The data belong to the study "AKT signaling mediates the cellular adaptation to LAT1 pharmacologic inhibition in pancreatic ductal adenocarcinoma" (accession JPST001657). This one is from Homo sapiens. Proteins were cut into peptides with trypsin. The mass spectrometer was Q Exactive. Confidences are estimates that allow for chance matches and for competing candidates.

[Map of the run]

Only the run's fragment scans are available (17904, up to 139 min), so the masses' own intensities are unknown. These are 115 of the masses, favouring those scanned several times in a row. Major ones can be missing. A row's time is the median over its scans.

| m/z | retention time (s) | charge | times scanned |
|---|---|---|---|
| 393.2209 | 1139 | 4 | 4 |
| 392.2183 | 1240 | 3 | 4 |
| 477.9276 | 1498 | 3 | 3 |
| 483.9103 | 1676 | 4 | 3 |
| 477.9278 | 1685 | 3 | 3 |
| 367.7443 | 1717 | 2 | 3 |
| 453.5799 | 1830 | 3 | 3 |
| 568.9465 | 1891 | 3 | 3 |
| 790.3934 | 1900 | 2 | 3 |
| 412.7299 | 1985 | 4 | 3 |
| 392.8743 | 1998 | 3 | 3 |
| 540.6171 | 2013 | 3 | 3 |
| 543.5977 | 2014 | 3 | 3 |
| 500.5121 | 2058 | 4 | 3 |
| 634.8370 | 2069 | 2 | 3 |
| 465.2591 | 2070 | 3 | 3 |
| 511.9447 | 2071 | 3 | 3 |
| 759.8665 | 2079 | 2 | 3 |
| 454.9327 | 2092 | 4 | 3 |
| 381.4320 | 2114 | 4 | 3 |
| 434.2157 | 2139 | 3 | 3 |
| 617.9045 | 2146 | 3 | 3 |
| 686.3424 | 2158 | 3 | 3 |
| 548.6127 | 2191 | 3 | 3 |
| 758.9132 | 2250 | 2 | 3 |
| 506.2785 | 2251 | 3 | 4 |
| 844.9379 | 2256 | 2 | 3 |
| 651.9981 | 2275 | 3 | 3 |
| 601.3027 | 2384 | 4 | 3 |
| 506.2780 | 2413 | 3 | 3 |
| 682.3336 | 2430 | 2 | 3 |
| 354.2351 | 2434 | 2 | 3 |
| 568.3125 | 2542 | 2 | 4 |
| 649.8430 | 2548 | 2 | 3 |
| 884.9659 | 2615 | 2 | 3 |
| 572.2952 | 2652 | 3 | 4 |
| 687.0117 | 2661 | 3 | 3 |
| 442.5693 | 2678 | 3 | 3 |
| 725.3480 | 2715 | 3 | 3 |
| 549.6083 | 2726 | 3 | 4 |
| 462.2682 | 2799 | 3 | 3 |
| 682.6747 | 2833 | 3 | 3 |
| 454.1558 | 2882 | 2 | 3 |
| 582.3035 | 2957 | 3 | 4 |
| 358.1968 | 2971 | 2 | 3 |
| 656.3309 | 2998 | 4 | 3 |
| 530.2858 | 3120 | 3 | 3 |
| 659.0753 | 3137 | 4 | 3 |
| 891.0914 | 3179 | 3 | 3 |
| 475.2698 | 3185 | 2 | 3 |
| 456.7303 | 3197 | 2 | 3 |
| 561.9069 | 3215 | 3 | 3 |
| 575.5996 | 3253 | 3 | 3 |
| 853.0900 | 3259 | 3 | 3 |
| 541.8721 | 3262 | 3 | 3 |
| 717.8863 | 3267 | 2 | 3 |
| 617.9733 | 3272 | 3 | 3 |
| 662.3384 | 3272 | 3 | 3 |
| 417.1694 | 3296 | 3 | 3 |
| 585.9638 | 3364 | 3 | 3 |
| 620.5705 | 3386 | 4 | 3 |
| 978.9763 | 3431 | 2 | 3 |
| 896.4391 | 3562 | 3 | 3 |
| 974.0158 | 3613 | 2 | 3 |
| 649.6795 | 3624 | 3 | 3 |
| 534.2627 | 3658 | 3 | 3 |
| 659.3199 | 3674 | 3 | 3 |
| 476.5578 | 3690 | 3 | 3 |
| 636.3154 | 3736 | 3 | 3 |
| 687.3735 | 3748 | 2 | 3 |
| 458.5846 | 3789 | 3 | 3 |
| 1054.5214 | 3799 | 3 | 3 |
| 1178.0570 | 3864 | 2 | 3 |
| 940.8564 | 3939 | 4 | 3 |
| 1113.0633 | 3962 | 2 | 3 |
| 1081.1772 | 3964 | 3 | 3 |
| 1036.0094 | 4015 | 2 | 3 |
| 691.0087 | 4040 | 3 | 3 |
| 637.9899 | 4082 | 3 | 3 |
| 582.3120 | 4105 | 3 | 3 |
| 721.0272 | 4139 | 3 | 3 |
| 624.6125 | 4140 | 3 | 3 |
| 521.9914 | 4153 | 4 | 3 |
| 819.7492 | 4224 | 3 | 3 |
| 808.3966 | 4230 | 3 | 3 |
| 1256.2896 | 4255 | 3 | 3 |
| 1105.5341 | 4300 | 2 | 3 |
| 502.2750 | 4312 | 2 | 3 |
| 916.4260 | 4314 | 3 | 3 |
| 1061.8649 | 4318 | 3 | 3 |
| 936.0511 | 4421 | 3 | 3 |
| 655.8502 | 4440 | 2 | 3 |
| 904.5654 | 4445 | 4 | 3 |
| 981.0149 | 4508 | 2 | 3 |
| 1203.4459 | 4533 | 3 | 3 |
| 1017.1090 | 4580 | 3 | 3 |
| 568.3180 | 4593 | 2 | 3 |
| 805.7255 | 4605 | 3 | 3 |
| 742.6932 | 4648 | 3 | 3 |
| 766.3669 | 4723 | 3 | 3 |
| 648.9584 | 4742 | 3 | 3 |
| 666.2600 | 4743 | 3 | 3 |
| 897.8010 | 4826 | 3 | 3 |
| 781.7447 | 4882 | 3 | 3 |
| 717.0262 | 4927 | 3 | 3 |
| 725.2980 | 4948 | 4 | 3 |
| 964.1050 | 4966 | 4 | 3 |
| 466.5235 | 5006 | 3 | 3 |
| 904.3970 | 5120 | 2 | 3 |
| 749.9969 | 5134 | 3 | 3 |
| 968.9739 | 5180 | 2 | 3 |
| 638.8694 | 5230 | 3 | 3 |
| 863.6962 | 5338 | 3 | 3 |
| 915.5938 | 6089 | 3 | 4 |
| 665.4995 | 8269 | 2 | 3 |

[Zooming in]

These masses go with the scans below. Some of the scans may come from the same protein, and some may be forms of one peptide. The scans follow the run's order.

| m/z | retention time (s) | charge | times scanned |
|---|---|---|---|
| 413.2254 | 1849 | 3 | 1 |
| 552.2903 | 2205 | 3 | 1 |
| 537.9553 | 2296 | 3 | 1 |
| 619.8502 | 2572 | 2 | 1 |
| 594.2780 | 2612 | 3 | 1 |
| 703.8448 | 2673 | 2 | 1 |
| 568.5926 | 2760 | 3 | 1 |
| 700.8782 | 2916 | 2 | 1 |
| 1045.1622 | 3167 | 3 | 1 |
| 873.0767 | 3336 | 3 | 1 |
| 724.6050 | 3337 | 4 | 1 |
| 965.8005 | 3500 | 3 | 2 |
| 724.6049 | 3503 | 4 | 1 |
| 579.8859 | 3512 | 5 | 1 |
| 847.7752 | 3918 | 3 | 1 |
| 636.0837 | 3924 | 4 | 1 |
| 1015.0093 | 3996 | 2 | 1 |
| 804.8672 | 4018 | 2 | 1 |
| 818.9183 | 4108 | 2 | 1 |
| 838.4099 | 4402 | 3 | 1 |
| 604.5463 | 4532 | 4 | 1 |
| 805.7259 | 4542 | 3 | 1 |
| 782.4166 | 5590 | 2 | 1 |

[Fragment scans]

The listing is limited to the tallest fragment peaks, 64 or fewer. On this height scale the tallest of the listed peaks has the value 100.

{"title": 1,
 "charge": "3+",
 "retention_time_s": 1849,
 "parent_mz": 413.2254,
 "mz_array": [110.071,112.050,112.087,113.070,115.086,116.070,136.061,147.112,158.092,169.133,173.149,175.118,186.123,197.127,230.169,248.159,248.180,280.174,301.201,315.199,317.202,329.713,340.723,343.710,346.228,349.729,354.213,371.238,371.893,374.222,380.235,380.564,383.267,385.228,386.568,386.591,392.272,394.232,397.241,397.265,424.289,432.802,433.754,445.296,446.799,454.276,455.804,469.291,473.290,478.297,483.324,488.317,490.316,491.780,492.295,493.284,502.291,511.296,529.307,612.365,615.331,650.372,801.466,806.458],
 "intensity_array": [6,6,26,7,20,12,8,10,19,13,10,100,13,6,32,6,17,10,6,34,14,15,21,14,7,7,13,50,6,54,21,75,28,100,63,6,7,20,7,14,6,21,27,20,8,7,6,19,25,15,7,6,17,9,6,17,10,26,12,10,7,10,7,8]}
Labelled peaks: 175.118 -> y1 +R; 371.238 -> y3 +PV; 186.123 -> y3(2+); 317.202 -> b1 +(tmt)-S; 374.222 -> b2 +G; 473.290 -> b3 +V; 315.199 -> b4(2+) +R; 343.710 -> b5(2+) +G; 158.092 -> y1-NH3; 354.213 -> y3-NH3; 454.276 -> y4-H3PO4; 511.296 -> y5-H3PO4; 612.365 -> b4-NH3; 385.228 -> b6-H3PO4(2+); 433.754 -> b7-H3PO4(2+); 346.228 -> a2; 445.296 -> a3; 380.564 -> p-H3PO4(3+); 169.133 -> PV-CO internal; 197.127 -> PV internal; 112.087 -> imm R-NH3; 230.169 -> intact tag
Possible sequences:
#1 (tmt)-SGVRGT(ph)PVR	high
Protein: DNA replication licensing factor MCM4 (MCM4, P33991)

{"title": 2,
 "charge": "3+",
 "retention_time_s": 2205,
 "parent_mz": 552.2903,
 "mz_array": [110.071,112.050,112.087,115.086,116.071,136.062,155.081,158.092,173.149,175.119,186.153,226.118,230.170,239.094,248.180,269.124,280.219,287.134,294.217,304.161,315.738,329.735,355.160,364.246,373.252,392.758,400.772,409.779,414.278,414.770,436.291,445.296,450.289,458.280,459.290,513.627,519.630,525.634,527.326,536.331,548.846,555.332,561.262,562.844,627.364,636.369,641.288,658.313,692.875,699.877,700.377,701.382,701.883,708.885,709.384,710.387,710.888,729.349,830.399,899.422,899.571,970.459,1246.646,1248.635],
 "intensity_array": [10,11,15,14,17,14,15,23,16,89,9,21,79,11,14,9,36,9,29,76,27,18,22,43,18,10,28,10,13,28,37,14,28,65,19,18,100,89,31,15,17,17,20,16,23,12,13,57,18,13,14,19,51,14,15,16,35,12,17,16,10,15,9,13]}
Labelled peaks: 175.119 -> y1 +R; 304.161 -> y2 +E; 561.262 -> y5 +GAE; 658.313 -> y6 +P; 729.349 -> y7 +A; 830.399 -> y8 +T; 294.217 -> b1(2+) +(tmt)-K(tmt); 329.735 -> b2(2+) +A; 158.092 -> y1-NH3; 287.134 -> y2-NH3; 641.288 -> y6-NH3; 899.422 -> y9-H3PO4; 970.459 -> y10-H3PO4; 364.246 -> b3-H3PO4(2+); 414.770 -> b4-H3PO4(2+); 899.571 -> b5-H3PO4; 450.289 -> b5-H3PO4(2+); 527.326 -> b7-H3PO4(2+); 562.844 -> b8-H3PO4(2+); 627.364 -> b9-H3PO4(2+); 519.630 -> p-H3PO4(3+); 155.081 -> PG internal; 226.118 -> APG internal; 355.160 -> PGAE internal; 112.087 -> imm R-NH3; 230.170 -> intact tag
Possible sequences:
#1 (tmt)-K(tmt)AS(ph)TAPGAEER	fairly high
Protein: Isoform 2 of ADP-ribosylation factor-like protein 6-interacting protein 4 (ARL6IP4, Q66PJ3-2) (or a close relative)

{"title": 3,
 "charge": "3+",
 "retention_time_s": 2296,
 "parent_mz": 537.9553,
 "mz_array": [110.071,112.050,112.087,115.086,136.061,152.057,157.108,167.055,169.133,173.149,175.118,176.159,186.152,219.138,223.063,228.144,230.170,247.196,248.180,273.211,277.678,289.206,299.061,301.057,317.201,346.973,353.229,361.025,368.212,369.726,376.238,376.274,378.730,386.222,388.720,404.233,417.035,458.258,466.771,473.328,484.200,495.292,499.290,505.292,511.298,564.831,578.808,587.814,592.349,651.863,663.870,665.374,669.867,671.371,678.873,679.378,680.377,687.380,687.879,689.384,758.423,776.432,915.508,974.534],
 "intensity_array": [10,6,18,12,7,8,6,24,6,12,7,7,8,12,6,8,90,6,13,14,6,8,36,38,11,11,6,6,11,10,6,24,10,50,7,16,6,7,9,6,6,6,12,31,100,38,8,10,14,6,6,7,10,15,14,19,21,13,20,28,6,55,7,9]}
Labelled peaks: 376.274 -> y1 +K(tmt); 592.349 -> y3 +SE; 679.378 -> y4 +S; 776.432 -> y5 +P; 388.720 -> y5(2+); 466.771 -> y6(2+) +R; 564.831 -> y8(2+) +PV; 317.201 -> b1 +(tmt)-S; 484.200 -> b2 +S(ph); 758.423 -> y5-H2O; 915.508 -> y6-NH3; 458.258 -> y6-NH3(2+); 386.222 -> b2-H3PO4; 369.726 -> b5-H3PO4(2+); 289.206 -> a1; 505.292 -> p-H3PO4(3+); 353.229 -> PVR internal; 112.087 -> imm R-NH3; 230.170 -> intact tag
Possible sequences:
#1 (tmt)-SS(ph)PVRPSSEK(tmt)	high
Protein: Lysine-specific demethylase 5B (KDM5B, Q9UGL1)

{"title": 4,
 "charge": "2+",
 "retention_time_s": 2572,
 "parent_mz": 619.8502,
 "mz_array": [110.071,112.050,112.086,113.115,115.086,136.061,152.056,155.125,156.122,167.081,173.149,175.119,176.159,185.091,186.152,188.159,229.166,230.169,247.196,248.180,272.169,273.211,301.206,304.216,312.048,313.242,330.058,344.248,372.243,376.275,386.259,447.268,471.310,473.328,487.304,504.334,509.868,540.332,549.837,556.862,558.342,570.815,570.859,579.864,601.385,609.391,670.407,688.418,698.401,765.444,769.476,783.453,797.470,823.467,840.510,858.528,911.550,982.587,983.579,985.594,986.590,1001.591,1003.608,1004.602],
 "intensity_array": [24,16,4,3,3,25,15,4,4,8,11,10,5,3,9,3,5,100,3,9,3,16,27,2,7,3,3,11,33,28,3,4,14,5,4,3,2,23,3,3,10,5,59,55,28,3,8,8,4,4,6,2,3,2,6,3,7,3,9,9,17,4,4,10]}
Labelled peaks: 376.275 -> y1 +K(tmt); 504.334 -> y2 +Q; 601.385 -> y3 +P; 301.206 -> b1 +(tmt)-A; 372.243 -> b2 +A; 471.310 -> b3 +V; 487.304 -> y2-NH3; 670.407 -> y4-H3PO4; 769.476 -> y5-H3PO4; 840.510 -> y6-H3PO4; 540.332 -> b4-H3PO4; 765.444 -> b6-H3PO4; 273.211 -> a1; 344.248 -> a2; 570.859 -> p-H3PO4(2+); 230.169 -> intact tag
Possible sequences:
#1 (tmt)-AAVS(ph)PQK(tmt)	high
Protein: Breast cancer metastasis-suppressor 1 (BRMS1, Q9HCU9)

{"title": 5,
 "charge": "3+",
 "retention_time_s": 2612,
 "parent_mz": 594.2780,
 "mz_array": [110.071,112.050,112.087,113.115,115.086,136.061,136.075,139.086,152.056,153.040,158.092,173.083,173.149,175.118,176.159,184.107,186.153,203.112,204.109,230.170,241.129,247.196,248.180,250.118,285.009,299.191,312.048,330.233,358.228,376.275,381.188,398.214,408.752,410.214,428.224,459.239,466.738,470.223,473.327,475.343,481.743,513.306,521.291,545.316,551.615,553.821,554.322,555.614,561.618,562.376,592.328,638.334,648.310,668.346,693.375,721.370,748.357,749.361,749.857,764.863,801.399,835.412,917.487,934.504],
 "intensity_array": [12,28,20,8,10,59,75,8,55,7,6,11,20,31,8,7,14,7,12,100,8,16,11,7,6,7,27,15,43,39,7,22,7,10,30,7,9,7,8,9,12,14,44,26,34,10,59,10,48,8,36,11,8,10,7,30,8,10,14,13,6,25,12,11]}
Labelled peaks: 175.118 -> y1 +R; 358.228 -> b1 +(tmt)-Q; 521.291 -> b2 +Y; 592.328 -> b3 +A; 721.370 -> b4 +E; 835.412 -> b5 +N; 158.092 -> y1-NH3; 428.224 -> y4-H3PO4; 481.743 -> y8-H3PO4(2+); 330.233 -> a1; 693.375 -> a4; 561.618 -> p-H3PO4(3+); 112.087 -> imm R-NH3; 136.075 -> imm Y; 230.170 -> intact tag
Possible sequences:
#1 (tmt)-QYAENYTRPSS(ph)R	low
#2 (tmt)-QYAENYTRPS(ph)SR	low
The site of the modification is ambiguous.
Protein: Leucine-rich repeat flightless-interacting protein 2 (LRRFIP2, Q9Y608)

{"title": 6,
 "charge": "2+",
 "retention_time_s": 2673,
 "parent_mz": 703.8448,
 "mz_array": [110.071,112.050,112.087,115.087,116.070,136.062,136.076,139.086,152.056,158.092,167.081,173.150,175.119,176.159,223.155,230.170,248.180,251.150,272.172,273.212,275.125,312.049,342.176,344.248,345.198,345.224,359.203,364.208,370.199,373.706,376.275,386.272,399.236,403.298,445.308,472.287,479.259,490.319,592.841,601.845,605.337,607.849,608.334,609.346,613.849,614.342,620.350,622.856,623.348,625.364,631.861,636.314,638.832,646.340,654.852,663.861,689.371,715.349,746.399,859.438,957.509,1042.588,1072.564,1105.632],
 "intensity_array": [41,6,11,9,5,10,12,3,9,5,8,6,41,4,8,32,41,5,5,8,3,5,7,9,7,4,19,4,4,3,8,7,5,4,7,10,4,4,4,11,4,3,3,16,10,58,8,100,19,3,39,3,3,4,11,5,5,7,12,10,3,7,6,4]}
Labelled peaks: 175.119 -> y1 +R; 345.224 -> y3 +GI; 386.272 -> b1 +(tmt)-R; 620.350 -> b3 +SM(ox); 158.092 -> y1-NH3; 689.371 -> b4-H3PO4; 445.308 -> a2; 654.852 -> p-H3PO4(2+); 112.087 -> imm R-NH3; 230.170 -> intact tag
Possible sequences:
#1 (tmt)-RSM(ox)S(ph)FQGIR	medium
#2 (tmt)-RS(ph)M(ox)SFQGIR	very low
The site of the modification is ambiguous.
Protein: Desmoplakin (DSP, P15924)

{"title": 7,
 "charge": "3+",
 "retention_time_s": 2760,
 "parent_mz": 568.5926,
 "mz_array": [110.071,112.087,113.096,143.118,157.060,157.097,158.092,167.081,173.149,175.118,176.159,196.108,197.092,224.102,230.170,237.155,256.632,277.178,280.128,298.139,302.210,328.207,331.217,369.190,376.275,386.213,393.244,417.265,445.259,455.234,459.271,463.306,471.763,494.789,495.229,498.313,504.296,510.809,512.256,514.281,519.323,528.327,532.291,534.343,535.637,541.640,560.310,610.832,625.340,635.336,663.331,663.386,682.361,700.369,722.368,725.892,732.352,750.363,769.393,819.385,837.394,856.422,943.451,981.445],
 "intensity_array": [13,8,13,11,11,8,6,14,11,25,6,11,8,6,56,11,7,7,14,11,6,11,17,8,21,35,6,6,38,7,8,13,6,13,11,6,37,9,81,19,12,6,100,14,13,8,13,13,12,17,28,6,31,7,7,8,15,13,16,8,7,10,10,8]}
Labelled peaks: 175.118 -> y1 +R; 386.213 -> y3 +PN; 331.217 -> b1 +(tmt)-T; 445.259 -> b2 +N; 532.291 -> b3 +S; 663.331 -> b4 +M; 750.363 -> b5 +S; 837.394 -> b6 +S; 981.445 -> b8 +SG; 158.092 -> y1-NH3; 369.190 -> y3-NH3; 455.234 -> y4-H3PO4; 512.256 -> y5-H3PO4; 256.632 -> y5-H3PO4(2+); 625.340 -> y6-H3PO4; 682.361 -> y7-H3PO4; 769.393 -> y8-H3PO4; 856.422 -> y9-H3PO4; 943.451 -> y10-H3PO4; 514.281 -> b3-H2O; 732.352 -> b5-H2O; 819.385 -> b6-H2O; 417.265 -> a2; 504.296 -> a3; 635.336 -> a4; 722.368 -> a5; 112.087 -> imm R-NH3; 230.170 -> intact tag
Possible sequences:
#1 (tmt)-TNSMSSSGLGS(ph)PNR	high
Protein: CCR4-NOT transcription complex subunit 2 (CNOT2, Q9NZN8)

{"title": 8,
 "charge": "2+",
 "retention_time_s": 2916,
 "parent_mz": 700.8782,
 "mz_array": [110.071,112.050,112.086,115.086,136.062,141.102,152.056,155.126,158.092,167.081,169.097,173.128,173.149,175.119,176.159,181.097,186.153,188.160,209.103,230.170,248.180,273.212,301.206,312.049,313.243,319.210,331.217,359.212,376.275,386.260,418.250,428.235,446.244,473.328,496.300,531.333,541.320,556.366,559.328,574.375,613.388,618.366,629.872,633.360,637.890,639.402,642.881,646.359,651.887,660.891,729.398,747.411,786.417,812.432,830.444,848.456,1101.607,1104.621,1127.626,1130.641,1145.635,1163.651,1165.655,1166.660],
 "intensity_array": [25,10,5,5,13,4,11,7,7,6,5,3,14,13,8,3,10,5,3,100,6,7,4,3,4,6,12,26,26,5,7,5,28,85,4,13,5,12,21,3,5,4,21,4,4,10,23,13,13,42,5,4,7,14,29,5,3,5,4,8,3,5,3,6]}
Labelled peaks: 376.275 -> y1 +K(tmt); 473.328 -> y2 +P; 359.212 -> b1 +(tmt)-E; 446.244 -> b2 +S; 559.328 -> b3 +I; 646.359 -> b4 +S; 747.411 -> b5 +T; 556.366 -> y3-H3PO4; 428.235 -> b2-H2O; 541.320 -> b3-H2O; 729.398 -> b5-H2O; 830.444 -> b6-H3PO4; 331.217 -> a1; 418.250 -> a2; 531.333 -> a3; 618.366 -> a4; 651.887 -> p-H3PO4(2+); 230.170 -> intact tag
Possible sequences:
#1 (tmt)-ESISTT(ph)PK(tmt)	medium
#2 (tmt)-ESIST(ph)TPK(tmt)	very low
The site of the modification is ambiguous.
Protein: Probable ATP-dependent RNA helicase DDX52 (DDX52, Q9Y2R4)

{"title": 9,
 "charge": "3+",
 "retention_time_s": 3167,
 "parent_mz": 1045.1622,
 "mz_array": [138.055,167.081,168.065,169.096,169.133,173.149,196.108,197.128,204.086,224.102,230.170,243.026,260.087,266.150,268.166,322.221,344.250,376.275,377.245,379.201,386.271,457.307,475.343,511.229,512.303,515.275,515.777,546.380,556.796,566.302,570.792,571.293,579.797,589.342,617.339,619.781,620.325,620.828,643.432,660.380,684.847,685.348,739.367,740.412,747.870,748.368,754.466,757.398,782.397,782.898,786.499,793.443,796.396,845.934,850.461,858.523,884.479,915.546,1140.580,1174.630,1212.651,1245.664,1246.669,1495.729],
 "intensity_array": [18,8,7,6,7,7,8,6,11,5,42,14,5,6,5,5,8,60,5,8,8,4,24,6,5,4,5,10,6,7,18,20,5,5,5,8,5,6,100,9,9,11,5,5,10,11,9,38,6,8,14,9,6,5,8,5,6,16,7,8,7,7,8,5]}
Labelled peaks: 376.275 -> y1 +K(tmt); 475.343 -> y2 +V; 546.380 -> y3 +A; 643.432 -> y4 +P; 322.221 -> y4(2+); 858.523 -> y6 +SQ; 915.546 -> y7 +G; 1174.630 -> y10 +GSD; 1245.664 -> y11 +A; 386.271 -> b1 +(tmt)-R; 457.307 -> b2 +A; 617.339 -> b3 +C(cam); 619.781 -> b9(2+); 754.466 -> y5-NH3; 757.398 -> b5-H3PO4; 379.201 -> b5-H3PO4(2+); 511.229 -> b7-H2O(2+); 1140.580 -> b9-H3PO4; 570.792 -> b9-H3PO4(2+); 620.325 -> b10-H3PO4(2+); 684.847 -> b11-H3PO4(2+); 589.342 -> a3; 169.096 -> PA internal; 169.133 -> PV-CO internal; 197.128 -> PV internal; 260.087 -> GSD internal; 268.166 -> PVA internal; 230.170 -> intact tag; 571.293 -> b9-H3PO4(2+) 13C; 620.828 -> b10-H3PO4(2+) 13C; 685.348 -> b11-H3PO4(2+) 13C; 1246.669 -> y11 13C
Possible sequences:
#1 (tmt)-RAC(cam)AS(ph)PSAQVEGS(ph)PVAGSDGSQPAVK(tmt) selected as M+2	high
Protein: Leucine-rich repeat and WD repeat-containing protein 1 (LRWD1, Q9UFC0)

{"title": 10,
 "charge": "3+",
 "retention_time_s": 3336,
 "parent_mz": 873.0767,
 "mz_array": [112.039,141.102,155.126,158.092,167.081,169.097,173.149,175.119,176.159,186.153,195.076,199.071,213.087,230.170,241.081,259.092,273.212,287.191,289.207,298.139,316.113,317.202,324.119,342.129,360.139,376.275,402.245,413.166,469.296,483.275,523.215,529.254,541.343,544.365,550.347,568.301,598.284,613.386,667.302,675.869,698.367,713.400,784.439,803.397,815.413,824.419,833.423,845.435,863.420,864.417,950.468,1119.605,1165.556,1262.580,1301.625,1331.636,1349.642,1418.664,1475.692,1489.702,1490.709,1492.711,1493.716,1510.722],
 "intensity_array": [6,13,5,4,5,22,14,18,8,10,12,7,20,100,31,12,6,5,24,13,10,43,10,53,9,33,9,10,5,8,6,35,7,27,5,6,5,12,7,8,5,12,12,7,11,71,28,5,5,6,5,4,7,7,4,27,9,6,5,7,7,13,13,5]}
Labelled peaks: no ion series assigned
Possible sequences: no peptide assigned

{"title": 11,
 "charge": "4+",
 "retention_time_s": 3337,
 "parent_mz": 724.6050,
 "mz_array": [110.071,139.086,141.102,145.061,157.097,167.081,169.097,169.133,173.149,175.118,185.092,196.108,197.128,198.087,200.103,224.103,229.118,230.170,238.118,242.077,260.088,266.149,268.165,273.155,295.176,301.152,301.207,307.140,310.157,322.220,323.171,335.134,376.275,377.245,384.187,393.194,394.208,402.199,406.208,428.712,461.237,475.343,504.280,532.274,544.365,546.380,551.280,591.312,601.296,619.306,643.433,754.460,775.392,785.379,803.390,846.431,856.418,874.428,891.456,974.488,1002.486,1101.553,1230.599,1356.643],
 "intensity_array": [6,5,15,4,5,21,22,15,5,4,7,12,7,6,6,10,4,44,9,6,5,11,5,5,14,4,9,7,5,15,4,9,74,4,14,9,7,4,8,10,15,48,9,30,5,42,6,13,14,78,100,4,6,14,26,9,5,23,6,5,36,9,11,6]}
Labelled peaks: 376.275 -> y1 +K(tmt); 475.343 -> y2 +V; 546.380 -> y3 +A; 643.433 -> y4 +P; 322.220 -> y4(2+); 301.207 -> b1 +(tmt)-A; 461.237 -> b2 +C(cam); 532.274 -> b3 +A; 619.306 -> b4 +S; 803.390 -> b6 +PS; 874.428 -> b7 +A; 1002.486 -> b8 +Q; 1101.553 -> b9 +V; 1230.599 -> b10 +E; 754.460 -> y5-NH3; 601.296 -> b4-H2O; 785.379 -> b6-H2O; 856.418 -> b7-H2O; 1356.643 -> b12-H3PO4; 504.280 -> a3; 591.312 -> a4; 775.392 -> a6; 846.431 -> a7; 974.488 -> a8; 141.102 -> PA-CO internal; 145.061 -> GS internal; 157.097 -> SP-CO internal; 167.081 -> SP-H2O internal; 169.097 -> PA internal; 169.133 -> PV-CO internal; 185.092 -> SP internal; 197.128 -> PV internal; 200.103 -> AQ internal; 229.118 -> VE internal; 242.077 -> GSD-H2O internal; 260.088 -> GSD internal; 268.165 -> PVA internal; 384.187 -> PSAQ internal; 230.170 -> intact tag
Possible sequences:
#1 (tmt)-AC(cam)ASPSAQVEGS(ph)PVAGSDGSQPAVK(tmt)	medium
#2 (tmt)-AC(cam)ASPSAQVEGSPVAGS(ph)DGSQPAVK(tmt)	very low
#3 (tmt)-AC(cam)ASPSAQVEGSPVAGSDGS(ph)QPAVK(tmt)	very low
The site of the modification is ambiguous.
Protein: Leucine-rich repeat and WD repeat-containing protein 1 (LRWD1, Q9UFC0)

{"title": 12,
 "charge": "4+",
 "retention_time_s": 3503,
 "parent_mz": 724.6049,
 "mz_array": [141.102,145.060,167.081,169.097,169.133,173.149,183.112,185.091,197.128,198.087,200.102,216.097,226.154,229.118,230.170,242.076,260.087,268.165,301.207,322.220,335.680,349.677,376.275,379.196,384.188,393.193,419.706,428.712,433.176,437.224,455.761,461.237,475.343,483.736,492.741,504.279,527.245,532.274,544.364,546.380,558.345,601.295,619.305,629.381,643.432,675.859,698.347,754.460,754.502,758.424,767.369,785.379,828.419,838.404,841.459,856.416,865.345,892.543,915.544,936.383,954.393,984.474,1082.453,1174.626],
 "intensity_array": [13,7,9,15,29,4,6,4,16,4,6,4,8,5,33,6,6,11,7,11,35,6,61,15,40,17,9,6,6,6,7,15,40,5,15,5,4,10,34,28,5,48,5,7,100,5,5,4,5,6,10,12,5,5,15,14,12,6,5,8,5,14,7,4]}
Labelled peaks: 376.275 -> y1 +K(tmt); 475.343 -> y2 +V; 546.380 -> y3 +A; 643.432 -> y4 +P; 322.220 -> y4(2+); 915.544 -> y7 +GSQ; 1174.626 -> y10 +GSD; 301.207 -> b1 +(tmt)-A; 461.237 -> b2 +C(cam); 532.274 -> b3 +A; 954.393 -> b7; 1082.453 -> b8 +Q; 754.460 -> y5-NH3; 601.295 -> b4-H3PO4; 698.347 -> b5-H3PO4; 785.379 -> b6-H3PO4; 865.345 -> b6-H2O; 856.416 -> b7-H3PO4; 936.383 -> b7-H2O; 984.474 -> b8-H3PO4; 504.279 -> a3; 141.102 -> PA-CO internal; 145.060 -> GS internal; 167.081 -> PS-H2O internal; 169.097 -> PA internal; 169.133 -> PV-CO internal; 185.091 -> PS internal; 197.128 -> PV internal; 198.087 -> SQ-H2O internal; 200.102 -> AQ internal; 216.097 -> SQ internal; 229.118 -> VE internal; 242.076 -> GSD-H2O internal; 260.087 -> GSD internal; 268.165 -> PVA internal; 384.188 -> PSAQ internal; 527.245 -> PVAGSD internal; 230.170 -> intact tag
Possible sequences:
#1 (tmt)-AC(cam)AS(ph)PSAQVEGSPVAGSDGSQPAVK(tmt)	high
Protein: Leucine-rich repeat and WD repeat-containing protein 1 (LRWD1, Q9UFC0)

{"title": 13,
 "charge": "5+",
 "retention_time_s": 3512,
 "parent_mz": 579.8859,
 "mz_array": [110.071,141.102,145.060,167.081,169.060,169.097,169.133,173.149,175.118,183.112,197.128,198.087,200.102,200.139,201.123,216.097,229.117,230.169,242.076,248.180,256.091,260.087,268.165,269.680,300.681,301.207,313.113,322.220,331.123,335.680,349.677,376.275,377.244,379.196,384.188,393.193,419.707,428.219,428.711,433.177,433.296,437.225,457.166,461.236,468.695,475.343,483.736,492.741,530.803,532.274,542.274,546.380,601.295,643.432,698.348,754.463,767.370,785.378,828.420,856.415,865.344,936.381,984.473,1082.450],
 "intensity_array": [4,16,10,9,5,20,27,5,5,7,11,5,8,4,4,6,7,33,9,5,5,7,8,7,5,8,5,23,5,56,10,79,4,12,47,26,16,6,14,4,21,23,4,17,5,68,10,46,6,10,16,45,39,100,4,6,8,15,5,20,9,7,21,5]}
The same neutral mass as scan 12, in a different charge state and at about the same time. Recurring here: that scan's b2, b3, b8, y1, y2, y3, y4 and y4(2+).
Labelled peaks: 376.275 -> y1 +K(tmt); 475.343 -> y2 +V; 546.380 -> y3 +A; 643.432 -> y4 +P; 322.220 -> y4(2+); 301.207 -> b1 +(tmt)-A; 461.236 -> b2 +C(cam); 532.274 -> b3 +A; 1082.450 -> b8; 754.463 -> y5-NH3; 601.295 -> b4-H3PO4; 698.348 -> b5-H3PO4; 785.378 -> b6-H3PO4; 865.344 -> b6-H2O; 856.415 -> b7-H3PO4; 936.381 -> b7-H2O; 984.473 -> b8-H3PO4; 141.102 -> PA-CO internal; 145.060 -> GS internal; 169.097 -> PA internal; 169.133 -> PV-CO internal; 197.128 -> PV internal; 198.087 -> SQ-H2O internal; 200.102 -> AQ internal; 201.123 -> VE-CO internal; 216.097 -> SQ internal; 229.117 -> VE internal; 242.076 -> GSD-H2O internal; 260.087 -> GSD internal; 268.165 -> PVA internal; 331.123 -> AGSD internal; 384.188 -> PSAQ internal; 230.169 -> intact tag
Possible sequences:
#1 (tmt)-AC(cam)AS(ph)PSAQVEGSPVAGSDGSQPAVK(tmt)	high
Protein: Leucine-rich repeat and WD repeat-containing protein 1 (LRWD1, Q9UFC0)

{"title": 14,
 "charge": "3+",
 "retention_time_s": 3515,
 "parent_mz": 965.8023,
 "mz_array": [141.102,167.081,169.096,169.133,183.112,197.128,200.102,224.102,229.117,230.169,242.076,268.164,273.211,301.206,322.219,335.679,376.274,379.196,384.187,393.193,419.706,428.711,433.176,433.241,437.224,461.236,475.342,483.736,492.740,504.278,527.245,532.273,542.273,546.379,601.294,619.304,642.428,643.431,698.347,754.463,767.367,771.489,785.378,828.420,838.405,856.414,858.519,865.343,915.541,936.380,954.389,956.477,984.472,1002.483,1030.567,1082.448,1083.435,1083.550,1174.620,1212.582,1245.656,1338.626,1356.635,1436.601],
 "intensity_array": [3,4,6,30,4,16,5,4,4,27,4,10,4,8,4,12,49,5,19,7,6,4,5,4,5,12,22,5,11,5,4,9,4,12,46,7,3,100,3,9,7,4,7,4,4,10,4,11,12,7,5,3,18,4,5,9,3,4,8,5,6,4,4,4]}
The same neutral mass as scan 12, at another charge and at about the same time. Shared peaks include scan 12's b8, y1, y2, y3, y4, y4(2+), y7 and y10.
Labelled peaks: 376.274 -> y1 +K(tmt); 475.342 -> y2 +V; 546.379 -> y3 +A; 643.431 -> y4 +P; 322.219 -> y4(2+); 771.489 -> y5 +Q; 858.519 -> y6 +S; 915.541 -> y7 +G; 1030.567 -> y8 +D; 1174.620 -> y10 +GS; 1245.656 -> y11 +A; 301.206 -> b1 +(tmt)-A; 461.236 -> b2 +C(cam); 532.273 -> b3 +A; 954.389 -> b7; 1082.448 -> b8 +Q; 754.463 -> y5-NH3; 601.294 -> b4-H3PO4; 698.347 -> b5-H3PO4; 785.378 -> b6-H3PO4; 865.343 -> b6-H2O; 856.414 -> b7-H3PO4; 936.380 -> b7-H2O; 984.472 -> b8-H3PO4; 1212.582 -> b10-H3PO4; 1356.635 -> b12-H3PO4; 1436.601 -> b12-H2O; 273.211 -> a1; 433.241 -> a2; 504.278 -> a3; 141.102 -> PA-CO internal; 169.096 -> PA internal; 169.133 -> PV-CO internal; 197.128 -> PV internal; 200.102 -> AQ internal; 229.117 -> VE internal; 268.164 -> PVA internal; 384.187 -> PSAQ internal; 527.245 -> PVAGSD internal; 230.169 -> intact tag
Possible sequences:
#1 (tmt)-AC(cam)AS(ph)PSAQVEGSPVAGSDGSQPAVK(tmt)	fairly high
Protein: Leucine-rich repeat and WD repeat-containing protein 1 (LRWD1, Q9UFC0)

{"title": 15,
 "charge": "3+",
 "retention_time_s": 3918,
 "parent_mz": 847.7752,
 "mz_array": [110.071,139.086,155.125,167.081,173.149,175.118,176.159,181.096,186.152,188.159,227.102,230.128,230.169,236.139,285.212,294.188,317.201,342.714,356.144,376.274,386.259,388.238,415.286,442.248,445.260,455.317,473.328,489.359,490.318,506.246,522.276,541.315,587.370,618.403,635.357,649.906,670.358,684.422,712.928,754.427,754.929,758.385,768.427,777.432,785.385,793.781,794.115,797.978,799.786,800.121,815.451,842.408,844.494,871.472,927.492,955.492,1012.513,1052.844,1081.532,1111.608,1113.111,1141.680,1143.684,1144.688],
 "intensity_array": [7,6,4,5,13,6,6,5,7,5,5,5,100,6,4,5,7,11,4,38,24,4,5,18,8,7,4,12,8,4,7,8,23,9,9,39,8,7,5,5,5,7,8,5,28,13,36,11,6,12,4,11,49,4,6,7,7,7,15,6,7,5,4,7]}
Labelled peaks: 376.274 -> y1 +K(tmt); 489.359 -> y2 +I; 618.403 -> y3 +E; 844.494 -> y5 +PE; 649.906 -> y7(2+) +PK(tmt); 506.246 -> b2 +(tmt)-M(ox)E; 684.422 -> y8-H3PO4(2+); 712.928 -> y9-H3PO4(2+); 797.978 -> y11-H3PO4(2+); 442.248 -> b2-CH4SO; 541.315 -> b3-CH4SO; 670.358 -> b4-CH4SO; 785.385 -> b5-CH4SO; 842.408 -> b6-CH4SO; 955.492 -> b7-CH4SO; 1012.513 -> b8-CH4SO; 356.144 -> PEE internal; 230.169 -> intact tag
Possible sequences:
#1 (tmt)-M(ox)EVEDGLGS(ph)PK(tmt)PEEIK(tmt)	high
Protein: Mediator of RNA polymerase II transcription subunit 13-like (MED13L, Q71F56)

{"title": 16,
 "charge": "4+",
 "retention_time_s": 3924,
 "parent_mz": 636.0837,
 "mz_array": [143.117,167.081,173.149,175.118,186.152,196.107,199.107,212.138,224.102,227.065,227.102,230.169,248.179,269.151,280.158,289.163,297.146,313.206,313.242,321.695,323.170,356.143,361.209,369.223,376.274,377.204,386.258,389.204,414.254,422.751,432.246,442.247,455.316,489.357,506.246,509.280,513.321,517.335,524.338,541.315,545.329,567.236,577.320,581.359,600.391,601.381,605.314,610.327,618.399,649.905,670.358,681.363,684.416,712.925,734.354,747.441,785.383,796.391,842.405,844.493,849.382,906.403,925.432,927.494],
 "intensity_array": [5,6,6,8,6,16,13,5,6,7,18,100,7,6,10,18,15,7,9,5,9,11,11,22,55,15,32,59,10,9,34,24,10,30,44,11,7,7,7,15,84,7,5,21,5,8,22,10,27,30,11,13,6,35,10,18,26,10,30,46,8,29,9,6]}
The same neutral mass as scan 15, in a different charge state and at about the same time. Shared peaks include that scan's b2, y1, y2, y3, y5 and y7(2+).
Labelled peaks: 376.274 -> y1 +K(tmt); 489.357 -> y2 +I; 618.399 -> y3 +E; 747.441 -> y4 +E; 844.493 -> y5 +P; 422.751 -> y5(2+); 601.381 -> y6(2+) +K(tmt); 649.905 -> y7(2+) +P; 377.204 -> b1 +(tmt)-M(ox); 506.246 -> b2 +E; 605.314 -> b3 +V; 734.354 -> b4 +E; 849.382 -> b5 +D; 906.403 -> b6 +G; 600.391 -> y3-H2O; 684.416 -> y8-H3PO4(2+); 712.925 -> y9-H3PO4(2+); 442.247 -> b2-CH4SO; 541.315 -> b3-CH4SO; 670.358 -> b4-CH4SO; 785.383 -> b5-CH4SO; 842.405 -> b6-CH4SO; 577.320 -> a3; 356.143 -> PEE internal; 230.169 -> intact tag
Possible sequences:
#1 (tmt)-M(ox)EVEDGLGS(ph)PK(tmt)PEEIK(tmt)	high
Protein: Mediator of RNA polymerase II transcription subunit 13-like (MED13L, Q71F56)

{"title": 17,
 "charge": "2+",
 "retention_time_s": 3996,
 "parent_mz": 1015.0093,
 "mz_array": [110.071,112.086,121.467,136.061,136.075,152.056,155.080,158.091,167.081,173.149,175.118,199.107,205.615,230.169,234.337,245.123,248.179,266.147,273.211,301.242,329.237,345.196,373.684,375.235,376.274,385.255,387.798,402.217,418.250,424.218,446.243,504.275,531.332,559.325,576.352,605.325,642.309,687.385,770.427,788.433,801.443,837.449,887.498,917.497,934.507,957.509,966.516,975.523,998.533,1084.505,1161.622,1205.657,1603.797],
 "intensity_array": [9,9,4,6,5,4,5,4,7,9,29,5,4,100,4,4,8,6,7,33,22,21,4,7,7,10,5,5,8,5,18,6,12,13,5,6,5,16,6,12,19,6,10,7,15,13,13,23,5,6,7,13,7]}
Labelled peaks: 175.118 -> y1 +R; 375.235 -> y3 +IS; 504.275 -> y4 +E; 605.325 -> y5 +T; 801.443 -> y7 +PV; 345.196 -> b1 +(tmt)-D; 446.243 -> b2 +T; 559.325 -> b3 +L; 687.385 -> b4 +Q; 788.433 -> b5 +T; 887.498 -> b6 +V; 158.091 -> y1-NH3; 245.123 -> y2-NH3; 770.427 -> b5-H2O; 957.509 -> b7-NH3; 418.250 -> a2; 531.332 -> a3; 112.086 -> imm R-NH3; 230.169 -> intact tag
Possible sequences:
#1 (tmt)-DTLQTVSSS(ph)PVTEISR	low
#2 (tmt)-DTLQTVS(ph)SSPVTEISR	very low
#3 (tmt)-DTLQTVSS(ph)SPVTEISR	very low
The site of the modification is ambiguous.
Protein: Ligand-dependent nuclear receptor-interacting factor 1 (LRIF1, Q5T3J3)

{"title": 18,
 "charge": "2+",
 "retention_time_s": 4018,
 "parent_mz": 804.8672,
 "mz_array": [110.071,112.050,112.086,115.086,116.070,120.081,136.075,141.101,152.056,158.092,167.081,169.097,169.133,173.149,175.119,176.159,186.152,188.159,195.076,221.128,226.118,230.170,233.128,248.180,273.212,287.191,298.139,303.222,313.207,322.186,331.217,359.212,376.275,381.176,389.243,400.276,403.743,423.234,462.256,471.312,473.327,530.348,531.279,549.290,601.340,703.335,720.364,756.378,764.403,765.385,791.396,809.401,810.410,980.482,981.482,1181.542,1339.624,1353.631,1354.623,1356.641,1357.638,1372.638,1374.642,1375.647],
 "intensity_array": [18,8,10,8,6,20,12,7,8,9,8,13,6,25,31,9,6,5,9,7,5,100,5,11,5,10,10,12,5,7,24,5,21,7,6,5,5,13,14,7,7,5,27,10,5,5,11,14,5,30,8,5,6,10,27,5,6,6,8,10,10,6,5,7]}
Labelled peaks: 175.119 -> y1 +R; 322.186 -> y2 +F; 423.234 -> y3 +T; 720.364 -> y6 +PAE; 980.482 -> y8 +PY; 331.217 -> b1 +(tmt)-T; 462.256 -> b2 +M; 158.092 -> y1-NH3; 703.335 -> y6-NH3; 531.279 -> b3-H3PO4; 791.396 -> b5-H3PO4; 303.222 -> a1; 298.139 -> PAE internal; 112.086 -> imm R-NH3; 120.081 -> imm F; 136.075 -> imm Y; 230.170 -> intact tag
Possible sequences:
#1 (tmt)-TMS(ph)PYPAETFR	high
Protein: Brain-enriched guanylate kinase-associated protein (BEGAIN, Q9BUH8)

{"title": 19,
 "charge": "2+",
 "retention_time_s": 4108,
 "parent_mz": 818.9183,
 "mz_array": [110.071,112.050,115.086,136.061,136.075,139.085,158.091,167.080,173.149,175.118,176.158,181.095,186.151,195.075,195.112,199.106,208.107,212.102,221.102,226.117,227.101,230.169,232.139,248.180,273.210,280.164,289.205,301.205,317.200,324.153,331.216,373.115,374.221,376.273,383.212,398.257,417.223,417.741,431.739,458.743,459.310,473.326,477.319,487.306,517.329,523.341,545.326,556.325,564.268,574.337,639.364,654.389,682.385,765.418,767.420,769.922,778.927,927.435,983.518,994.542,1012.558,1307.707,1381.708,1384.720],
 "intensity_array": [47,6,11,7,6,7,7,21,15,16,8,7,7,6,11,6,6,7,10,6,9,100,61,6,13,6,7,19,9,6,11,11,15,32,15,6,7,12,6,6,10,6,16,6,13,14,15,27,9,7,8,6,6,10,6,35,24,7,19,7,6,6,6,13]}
Labelled peaks: 175.118 -> y1 +R; 232.139 -> y2 +G; 983.518 -> y9; 317.200 -> b1 +(tmt)-S; 374.221 -> b2 +G; 487.306 -> b3 +I; 158.091 -> y1-NH3; 556.325 -> b4-H3PO4; 767.420 -> b6-H3PO4; 994.542 -> b8-H3PO4; 1307.707 -> b11-H3PO4; 289.205 -> a1; 459.310 -> a3; 769.922 -> p-H3PO4(2+); 230.169 -> intact tag
Possible sequences:
#1 (tmt)-SGIS(ph)PNLNVVDGR	high
Protein: Spindle assembly abnormal protein 6 homolog (SASS6, Q6UVJ0)

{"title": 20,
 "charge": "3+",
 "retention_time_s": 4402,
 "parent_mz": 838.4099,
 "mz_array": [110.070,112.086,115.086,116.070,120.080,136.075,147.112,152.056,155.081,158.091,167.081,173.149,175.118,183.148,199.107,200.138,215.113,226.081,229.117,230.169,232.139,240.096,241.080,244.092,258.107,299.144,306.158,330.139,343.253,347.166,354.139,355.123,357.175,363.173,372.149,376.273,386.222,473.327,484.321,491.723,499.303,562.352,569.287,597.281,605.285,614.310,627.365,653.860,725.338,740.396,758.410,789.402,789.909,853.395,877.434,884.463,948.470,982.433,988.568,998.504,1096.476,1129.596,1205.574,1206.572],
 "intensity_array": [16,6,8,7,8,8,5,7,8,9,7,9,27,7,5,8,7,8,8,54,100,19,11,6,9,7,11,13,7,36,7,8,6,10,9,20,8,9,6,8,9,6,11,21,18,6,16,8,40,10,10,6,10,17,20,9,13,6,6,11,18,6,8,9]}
Labelled peaks: 175.118 -> y1 +R; 232.139 -> y2 +G; 347.166 -> y3 +N(deam); 877.434 -> y9; 948.470 -> y10 +A; 1205.574 -> y12 +EQ; 597.281 -> b3 +(tmt)-SS(ph)L; 725.338 -> b4 +Q; 853.395 -> b5 +Q; 982.433 -> b6 +E; 1096.476 -> b7 +N; 158.091 -> y1-NH3; 215.113 -> y2-NH3; 330.139 -> y3-NH3; 386.222 -> b2-H3PO4; 499.303 -> b3-H3PO4; 627.365 -> b4-H3PO4; 884.463 -> b6-H3PO4; 998.504 -> b7-H3PO4; 569.287 -> a3; 226.081 -> EN-H2O internal; 229.117 -> VE internal; 240.096 -> QE-H2O internal; 244.092 -> EN internal; 258.107 -> QE internal; 354.139 -> QEN-H2O internal; 357.175 -> ENL internal; 372.149 -> QEN internal; 112.086 -> imm R-NH3; 230.169 -> intact tag; 1206.572 -> y12 13C
Possible sequences:
#1 (tmt)-SS(ph)LQQENLVEQAGSSSLVN(deam)GR	fairly high
Protein: MICAL-like protein 1 (MICALL1, Q8N3F8)

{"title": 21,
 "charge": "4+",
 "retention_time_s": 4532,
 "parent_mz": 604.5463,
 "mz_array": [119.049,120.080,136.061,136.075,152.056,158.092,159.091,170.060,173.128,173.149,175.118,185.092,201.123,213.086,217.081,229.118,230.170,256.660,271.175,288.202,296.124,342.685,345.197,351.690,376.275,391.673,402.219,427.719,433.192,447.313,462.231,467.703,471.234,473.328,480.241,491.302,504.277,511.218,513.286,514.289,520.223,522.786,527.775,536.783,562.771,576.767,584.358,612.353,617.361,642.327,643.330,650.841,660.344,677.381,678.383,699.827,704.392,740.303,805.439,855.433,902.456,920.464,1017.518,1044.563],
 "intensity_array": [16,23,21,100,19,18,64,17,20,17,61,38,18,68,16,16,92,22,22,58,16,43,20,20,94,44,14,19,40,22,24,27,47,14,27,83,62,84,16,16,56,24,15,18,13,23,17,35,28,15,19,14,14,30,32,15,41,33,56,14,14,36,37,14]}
Labelled peaks: 175.118 -> y1 +R; 288.202 -> y2 +L; 504.277 -> y4 +SE; 617.361 -> y5 +L; 704.392 -> y6 +S; 805.439 -> y7 +T; 920.464 -> y8 +D; 1017.518 -> y9 +P; 391.673 -> b5(2+); 699.827 -> b11(2+); 158.092 -> y1-NH3; 271.175 -> y2-NH3; 902.456 -> y8-H2O; 256.660 -> b3-H3PO4(2+); 342.685 -> b5-H3PO4(2+); 433.192 -> b6-H2O(2+); 480.241 -> b8-H3PO4(2+); 520.223 -> b8-H2O(2+); 536.783 -> b9-H3PO4(2+); 576.767 -> b9-H2O(2+); 650.841 -> b11-H3PO4(2+); 230.170 -> intact tag
Possible sequences:
#1 (tmt)-RGS(ph)GDTSSLIDPDTSLSELR	fairly high
Protein: Leucine-rich repeat flightless-interacting protein 2 (LRRFIP2, Q9Y608)

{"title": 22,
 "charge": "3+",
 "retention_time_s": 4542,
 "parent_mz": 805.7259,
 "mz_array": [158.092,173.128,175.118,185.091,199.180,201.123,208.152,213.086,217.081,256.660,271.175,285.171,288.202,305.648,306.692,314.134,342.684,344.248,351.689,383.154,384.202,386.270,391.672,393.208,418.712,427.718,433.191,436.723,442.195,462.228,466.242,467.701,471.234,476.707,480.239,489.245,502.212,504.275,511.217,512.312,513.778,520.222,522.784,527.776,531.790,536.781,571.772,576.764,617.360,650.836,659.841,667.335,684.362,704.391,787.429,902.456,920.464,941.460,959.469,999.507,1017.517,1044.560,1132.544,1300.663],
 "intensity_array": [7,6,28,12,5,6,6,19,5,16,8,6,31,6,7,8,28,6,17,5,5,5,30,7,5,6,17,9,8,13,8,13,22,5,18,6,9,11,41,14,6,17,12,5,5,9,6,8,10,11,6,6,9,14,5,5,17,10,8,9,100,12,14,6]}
The same neutral mass as scan 21, at another charge and at about the same time. The peaks in common include scan 21's b5(2+), y1, y2, y4, y5, y6, y8 and y9.
Labelled peaks: 175.118 -> y1 +R; 288.202 -> y2 +L; 504.275 -> y4 +SE; 617.360 -> y5 +L; 704.391 -> y6 +S; 920.464 -> y8 +DT; 1017.517 -> y9 +P; 1132.544 -> y10 +D; 386.270 -> b1 +(tmt)-R; 305.648 -> b3(2+) +GS(ph); 391.672 -> b5(2+) +GD; 442.195 -> b6(2+) +T; 158.092 -> y1-NH3; 271.175 -> y2-NH3; 787.429 -> y7-H2O; 902.456 -> y8-H2O; 999.507 -> y9-H2O; 512.312 -> b3-H3PO4; 256.660 -> b3-H3PO4(2+); 285.171 -> b4-H3PO4(2+); 684.362 -> b5-H3PO4; 342.684 -> b5-H3PO4(2+); 393.208 -> b6-H3PO4(2+); 433.191 -> b6-H2O(2+); 436.723 -> b7-H3PO4(2+); 476.707 -> b7-H2O(2+); 959.469 -> b8-H3PO4; 480.239 -> b8-H3PO4(2+); 520.222 -> b8-H2O(2+); 536.781 -> b9-H3PO4(2+); 576.764 -> b9-H2O(2+); 1300.663 -> b11-H3PO4; 650.836 -> b11-H3PO4(2+); 173.128 -> SL-CO internal; 185.091 -> DP-CO internal; 201.123 -> SL internal; 213.086 -> DP internal; 217.081 -> DT internal; 314.134 -> PDT internal
Possible sequences:
#1 (tmt)-RGS(ph)GDTSSLIDPDTSLSELR	high
Protein: Leucine-rich repeat flightless-interacting protein 2 (LRRFIP2, Q9Y608)

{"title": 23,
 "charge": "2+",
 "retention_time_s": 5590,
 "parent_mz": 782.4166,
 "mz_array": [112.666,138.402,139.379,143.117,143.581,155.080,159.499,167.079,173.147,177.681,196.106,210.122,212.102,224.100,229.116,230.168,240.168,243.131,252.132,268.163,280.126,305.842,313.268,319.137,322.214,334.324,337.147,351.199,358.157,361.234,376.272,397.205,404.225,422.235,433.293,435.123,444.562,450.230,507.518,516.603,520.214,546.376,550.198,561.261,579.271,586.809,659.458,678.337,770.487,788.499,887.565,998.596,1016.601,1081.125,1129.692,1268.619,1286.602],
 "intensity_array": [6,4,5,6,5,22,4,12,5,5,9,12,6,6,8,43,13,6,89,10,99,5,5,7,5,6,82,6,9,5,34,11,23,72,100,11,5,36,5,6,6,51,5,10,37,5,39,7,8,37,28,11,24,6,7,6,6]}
Labelled peaks: 376.272 -> y1 +K(tmt); 433.293 -> y2 +G; 546.376 -> y3 +L; 659.458 -> y4 +L; 788.499 -> y5 +E; 887.565 -> y6 +V; 1016.601 -> y7 +E; 1129.692 -> y8 +I; 435.123 -> b4; 770.487 -> y5-H2O; 998.596 -> y7-H2O; 280.126 -> b3-H3PO4; 337.147 -> b4-H3PO4; 450.230 -> b5-H3PO4; 579.271 -> b6-H3PO4; 678.337 -> b7-H3PO4; 155.080 -> PG internal; 229.116 -> EV internal; 243.131 -> IE internal; 268.163 -> PGI internal; 358.157 -> EVE internal; 397.205 -> PGIE internal; 230.168 -> intact tag
Possible sequences:
#1 (ac)-AS(ph)PGIEVELLGK(tmt)	high
Protein: Up-regulator of cell proliferation (URGCP, Q8TCY9)

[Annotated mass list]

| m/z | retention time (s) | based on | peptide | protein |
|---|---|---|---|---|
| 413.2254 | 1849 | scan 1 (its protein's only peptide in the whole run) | (tmt)-SGVRGT(ph)PVR | MCM4 (rests on one peptide) |
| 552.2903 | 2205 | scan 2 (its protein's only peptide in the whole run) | (tmt)-K(tmt)AS(ph)TAPGAEER | ARL6IP4 (or a close relative) (rests on one peptide) |
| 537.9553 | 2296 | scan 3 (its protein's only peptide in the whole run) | (tmt)-SS(ph)PVRPSSEK(tmt) | KDM5B (rests on one peptide) |
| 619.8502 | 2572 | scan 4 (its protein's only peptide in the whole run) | (tmt)-AAVS(ph)PQK(tmt) | BRMS1 (rests on one peptide) |
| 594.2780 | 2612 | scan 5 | (tmt)-QYAENYTRPSS(ph)R (site uncertain) | LRRFIP2 |
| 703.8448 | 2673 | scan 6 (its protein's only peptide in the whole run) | (tmt)-RSM(ox)S(ph)FQGIR (site uncertain) | DSP (rests on one peptide) |
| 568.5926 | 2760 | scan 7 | (tmt)-TNSMSSSGLGS(ph)PNR | CNOT2 |
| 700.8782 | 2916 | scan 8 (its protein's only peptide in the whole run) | (tmt)-ESISTT(ph)PK(tmt) (site uncertain) | DDX52 (rests on one peptide) |
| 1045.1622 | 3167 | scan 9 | (tmt)-RAC(cam)AS(ph)PSAQVEGS(ph)PVAGSDGSQPAVK(tmt) selected as M+2 | LRWD1 |
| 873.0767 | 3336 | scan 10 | unassigned | - |
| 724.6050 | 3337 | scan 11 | (tmt)-AC(cam)ASPSAQVEGS(ph)PVAGSDGSQPAVK(tmt) (site uncertain) | LRWD1 |
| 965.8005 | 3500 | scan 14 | (tmt)-AC(cam)AS(ph)PSAQVEGSPVAGSDGSQPAVK(tmt) | LRWD1 |
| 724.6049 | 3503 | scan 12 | (tmt)-AC(cam)AS(ph)PSAQVEGSPVAGSDGSQPAVK(tmt) | LRWD1 |
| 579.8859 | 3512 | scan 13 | (tmt)-AC(cam)AS(ph)PSAQVEGSPVAGSDGSQPAVK(tmt) | LRWD1 |
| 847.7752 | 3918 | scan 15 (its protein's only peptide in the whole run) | (tmt)-M(ox)EVEDGLGS(ph)PK(tmt)PEEIK(tmt) | MED13L (rests on one peptide) |
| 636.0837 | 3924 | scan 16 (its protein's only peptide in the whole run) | (tmt)-M(ox)EVEDGLGS(ph)PK(tmt)PEEIK(tmt) | MED13L (rests on one peptide) |
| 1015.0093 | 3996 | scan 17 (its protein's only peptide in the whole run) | (tmt)-DTLQTVSSS(ph)PVTEISR (site uncertain) | LRIF1 (rests on one peptide) |
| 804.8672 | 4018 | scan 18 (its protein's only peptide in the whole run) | (tmt)-TMS(ph)PYPAETFR | BEGAIN (rests on one peptide) |
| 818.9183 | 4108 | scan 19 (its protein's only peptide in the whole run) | (tmt)-SGIS(ph)PNLNVVDGR | SASS6 (rests on one peptide) |
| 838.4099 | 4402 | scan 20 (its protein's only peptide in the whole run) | (tmt)-SS(ph)LQQENLVEQAGSSSLVN(deam)GR | MICALL1 (rests on one peptide) |
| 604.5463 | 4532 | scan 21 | (tmt)-RGS(ph)GDTSSLIDPDTSLSELR | LRRFIP2 |
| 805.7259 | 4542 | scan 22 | (tmt)-RGS(ph)GDTSSLIDPDTSLSELR | LRRFIP2 |
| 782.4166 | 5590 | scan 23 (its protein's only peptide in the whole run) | (ac)-AS(ph)PGIEVELLGK(tmt) | URGCP (rests on one peptide) |

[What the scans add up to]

- Scans 5, 21 and 22: 2 peptides of Leucine-rich repeat flightless-interacting protein 2 (LRRFIP2, Q9Y608). These scans cover residues 299-310 and 326-345 of its 721 residues.
- Scans 9, 11, 12, 13 and 14: 2 peptides of Leucine-rich repeat and WD repeat-containing protein 1 (LRWD1, Q9UFC0). These scans cover residues 247-272 of its 647 residues.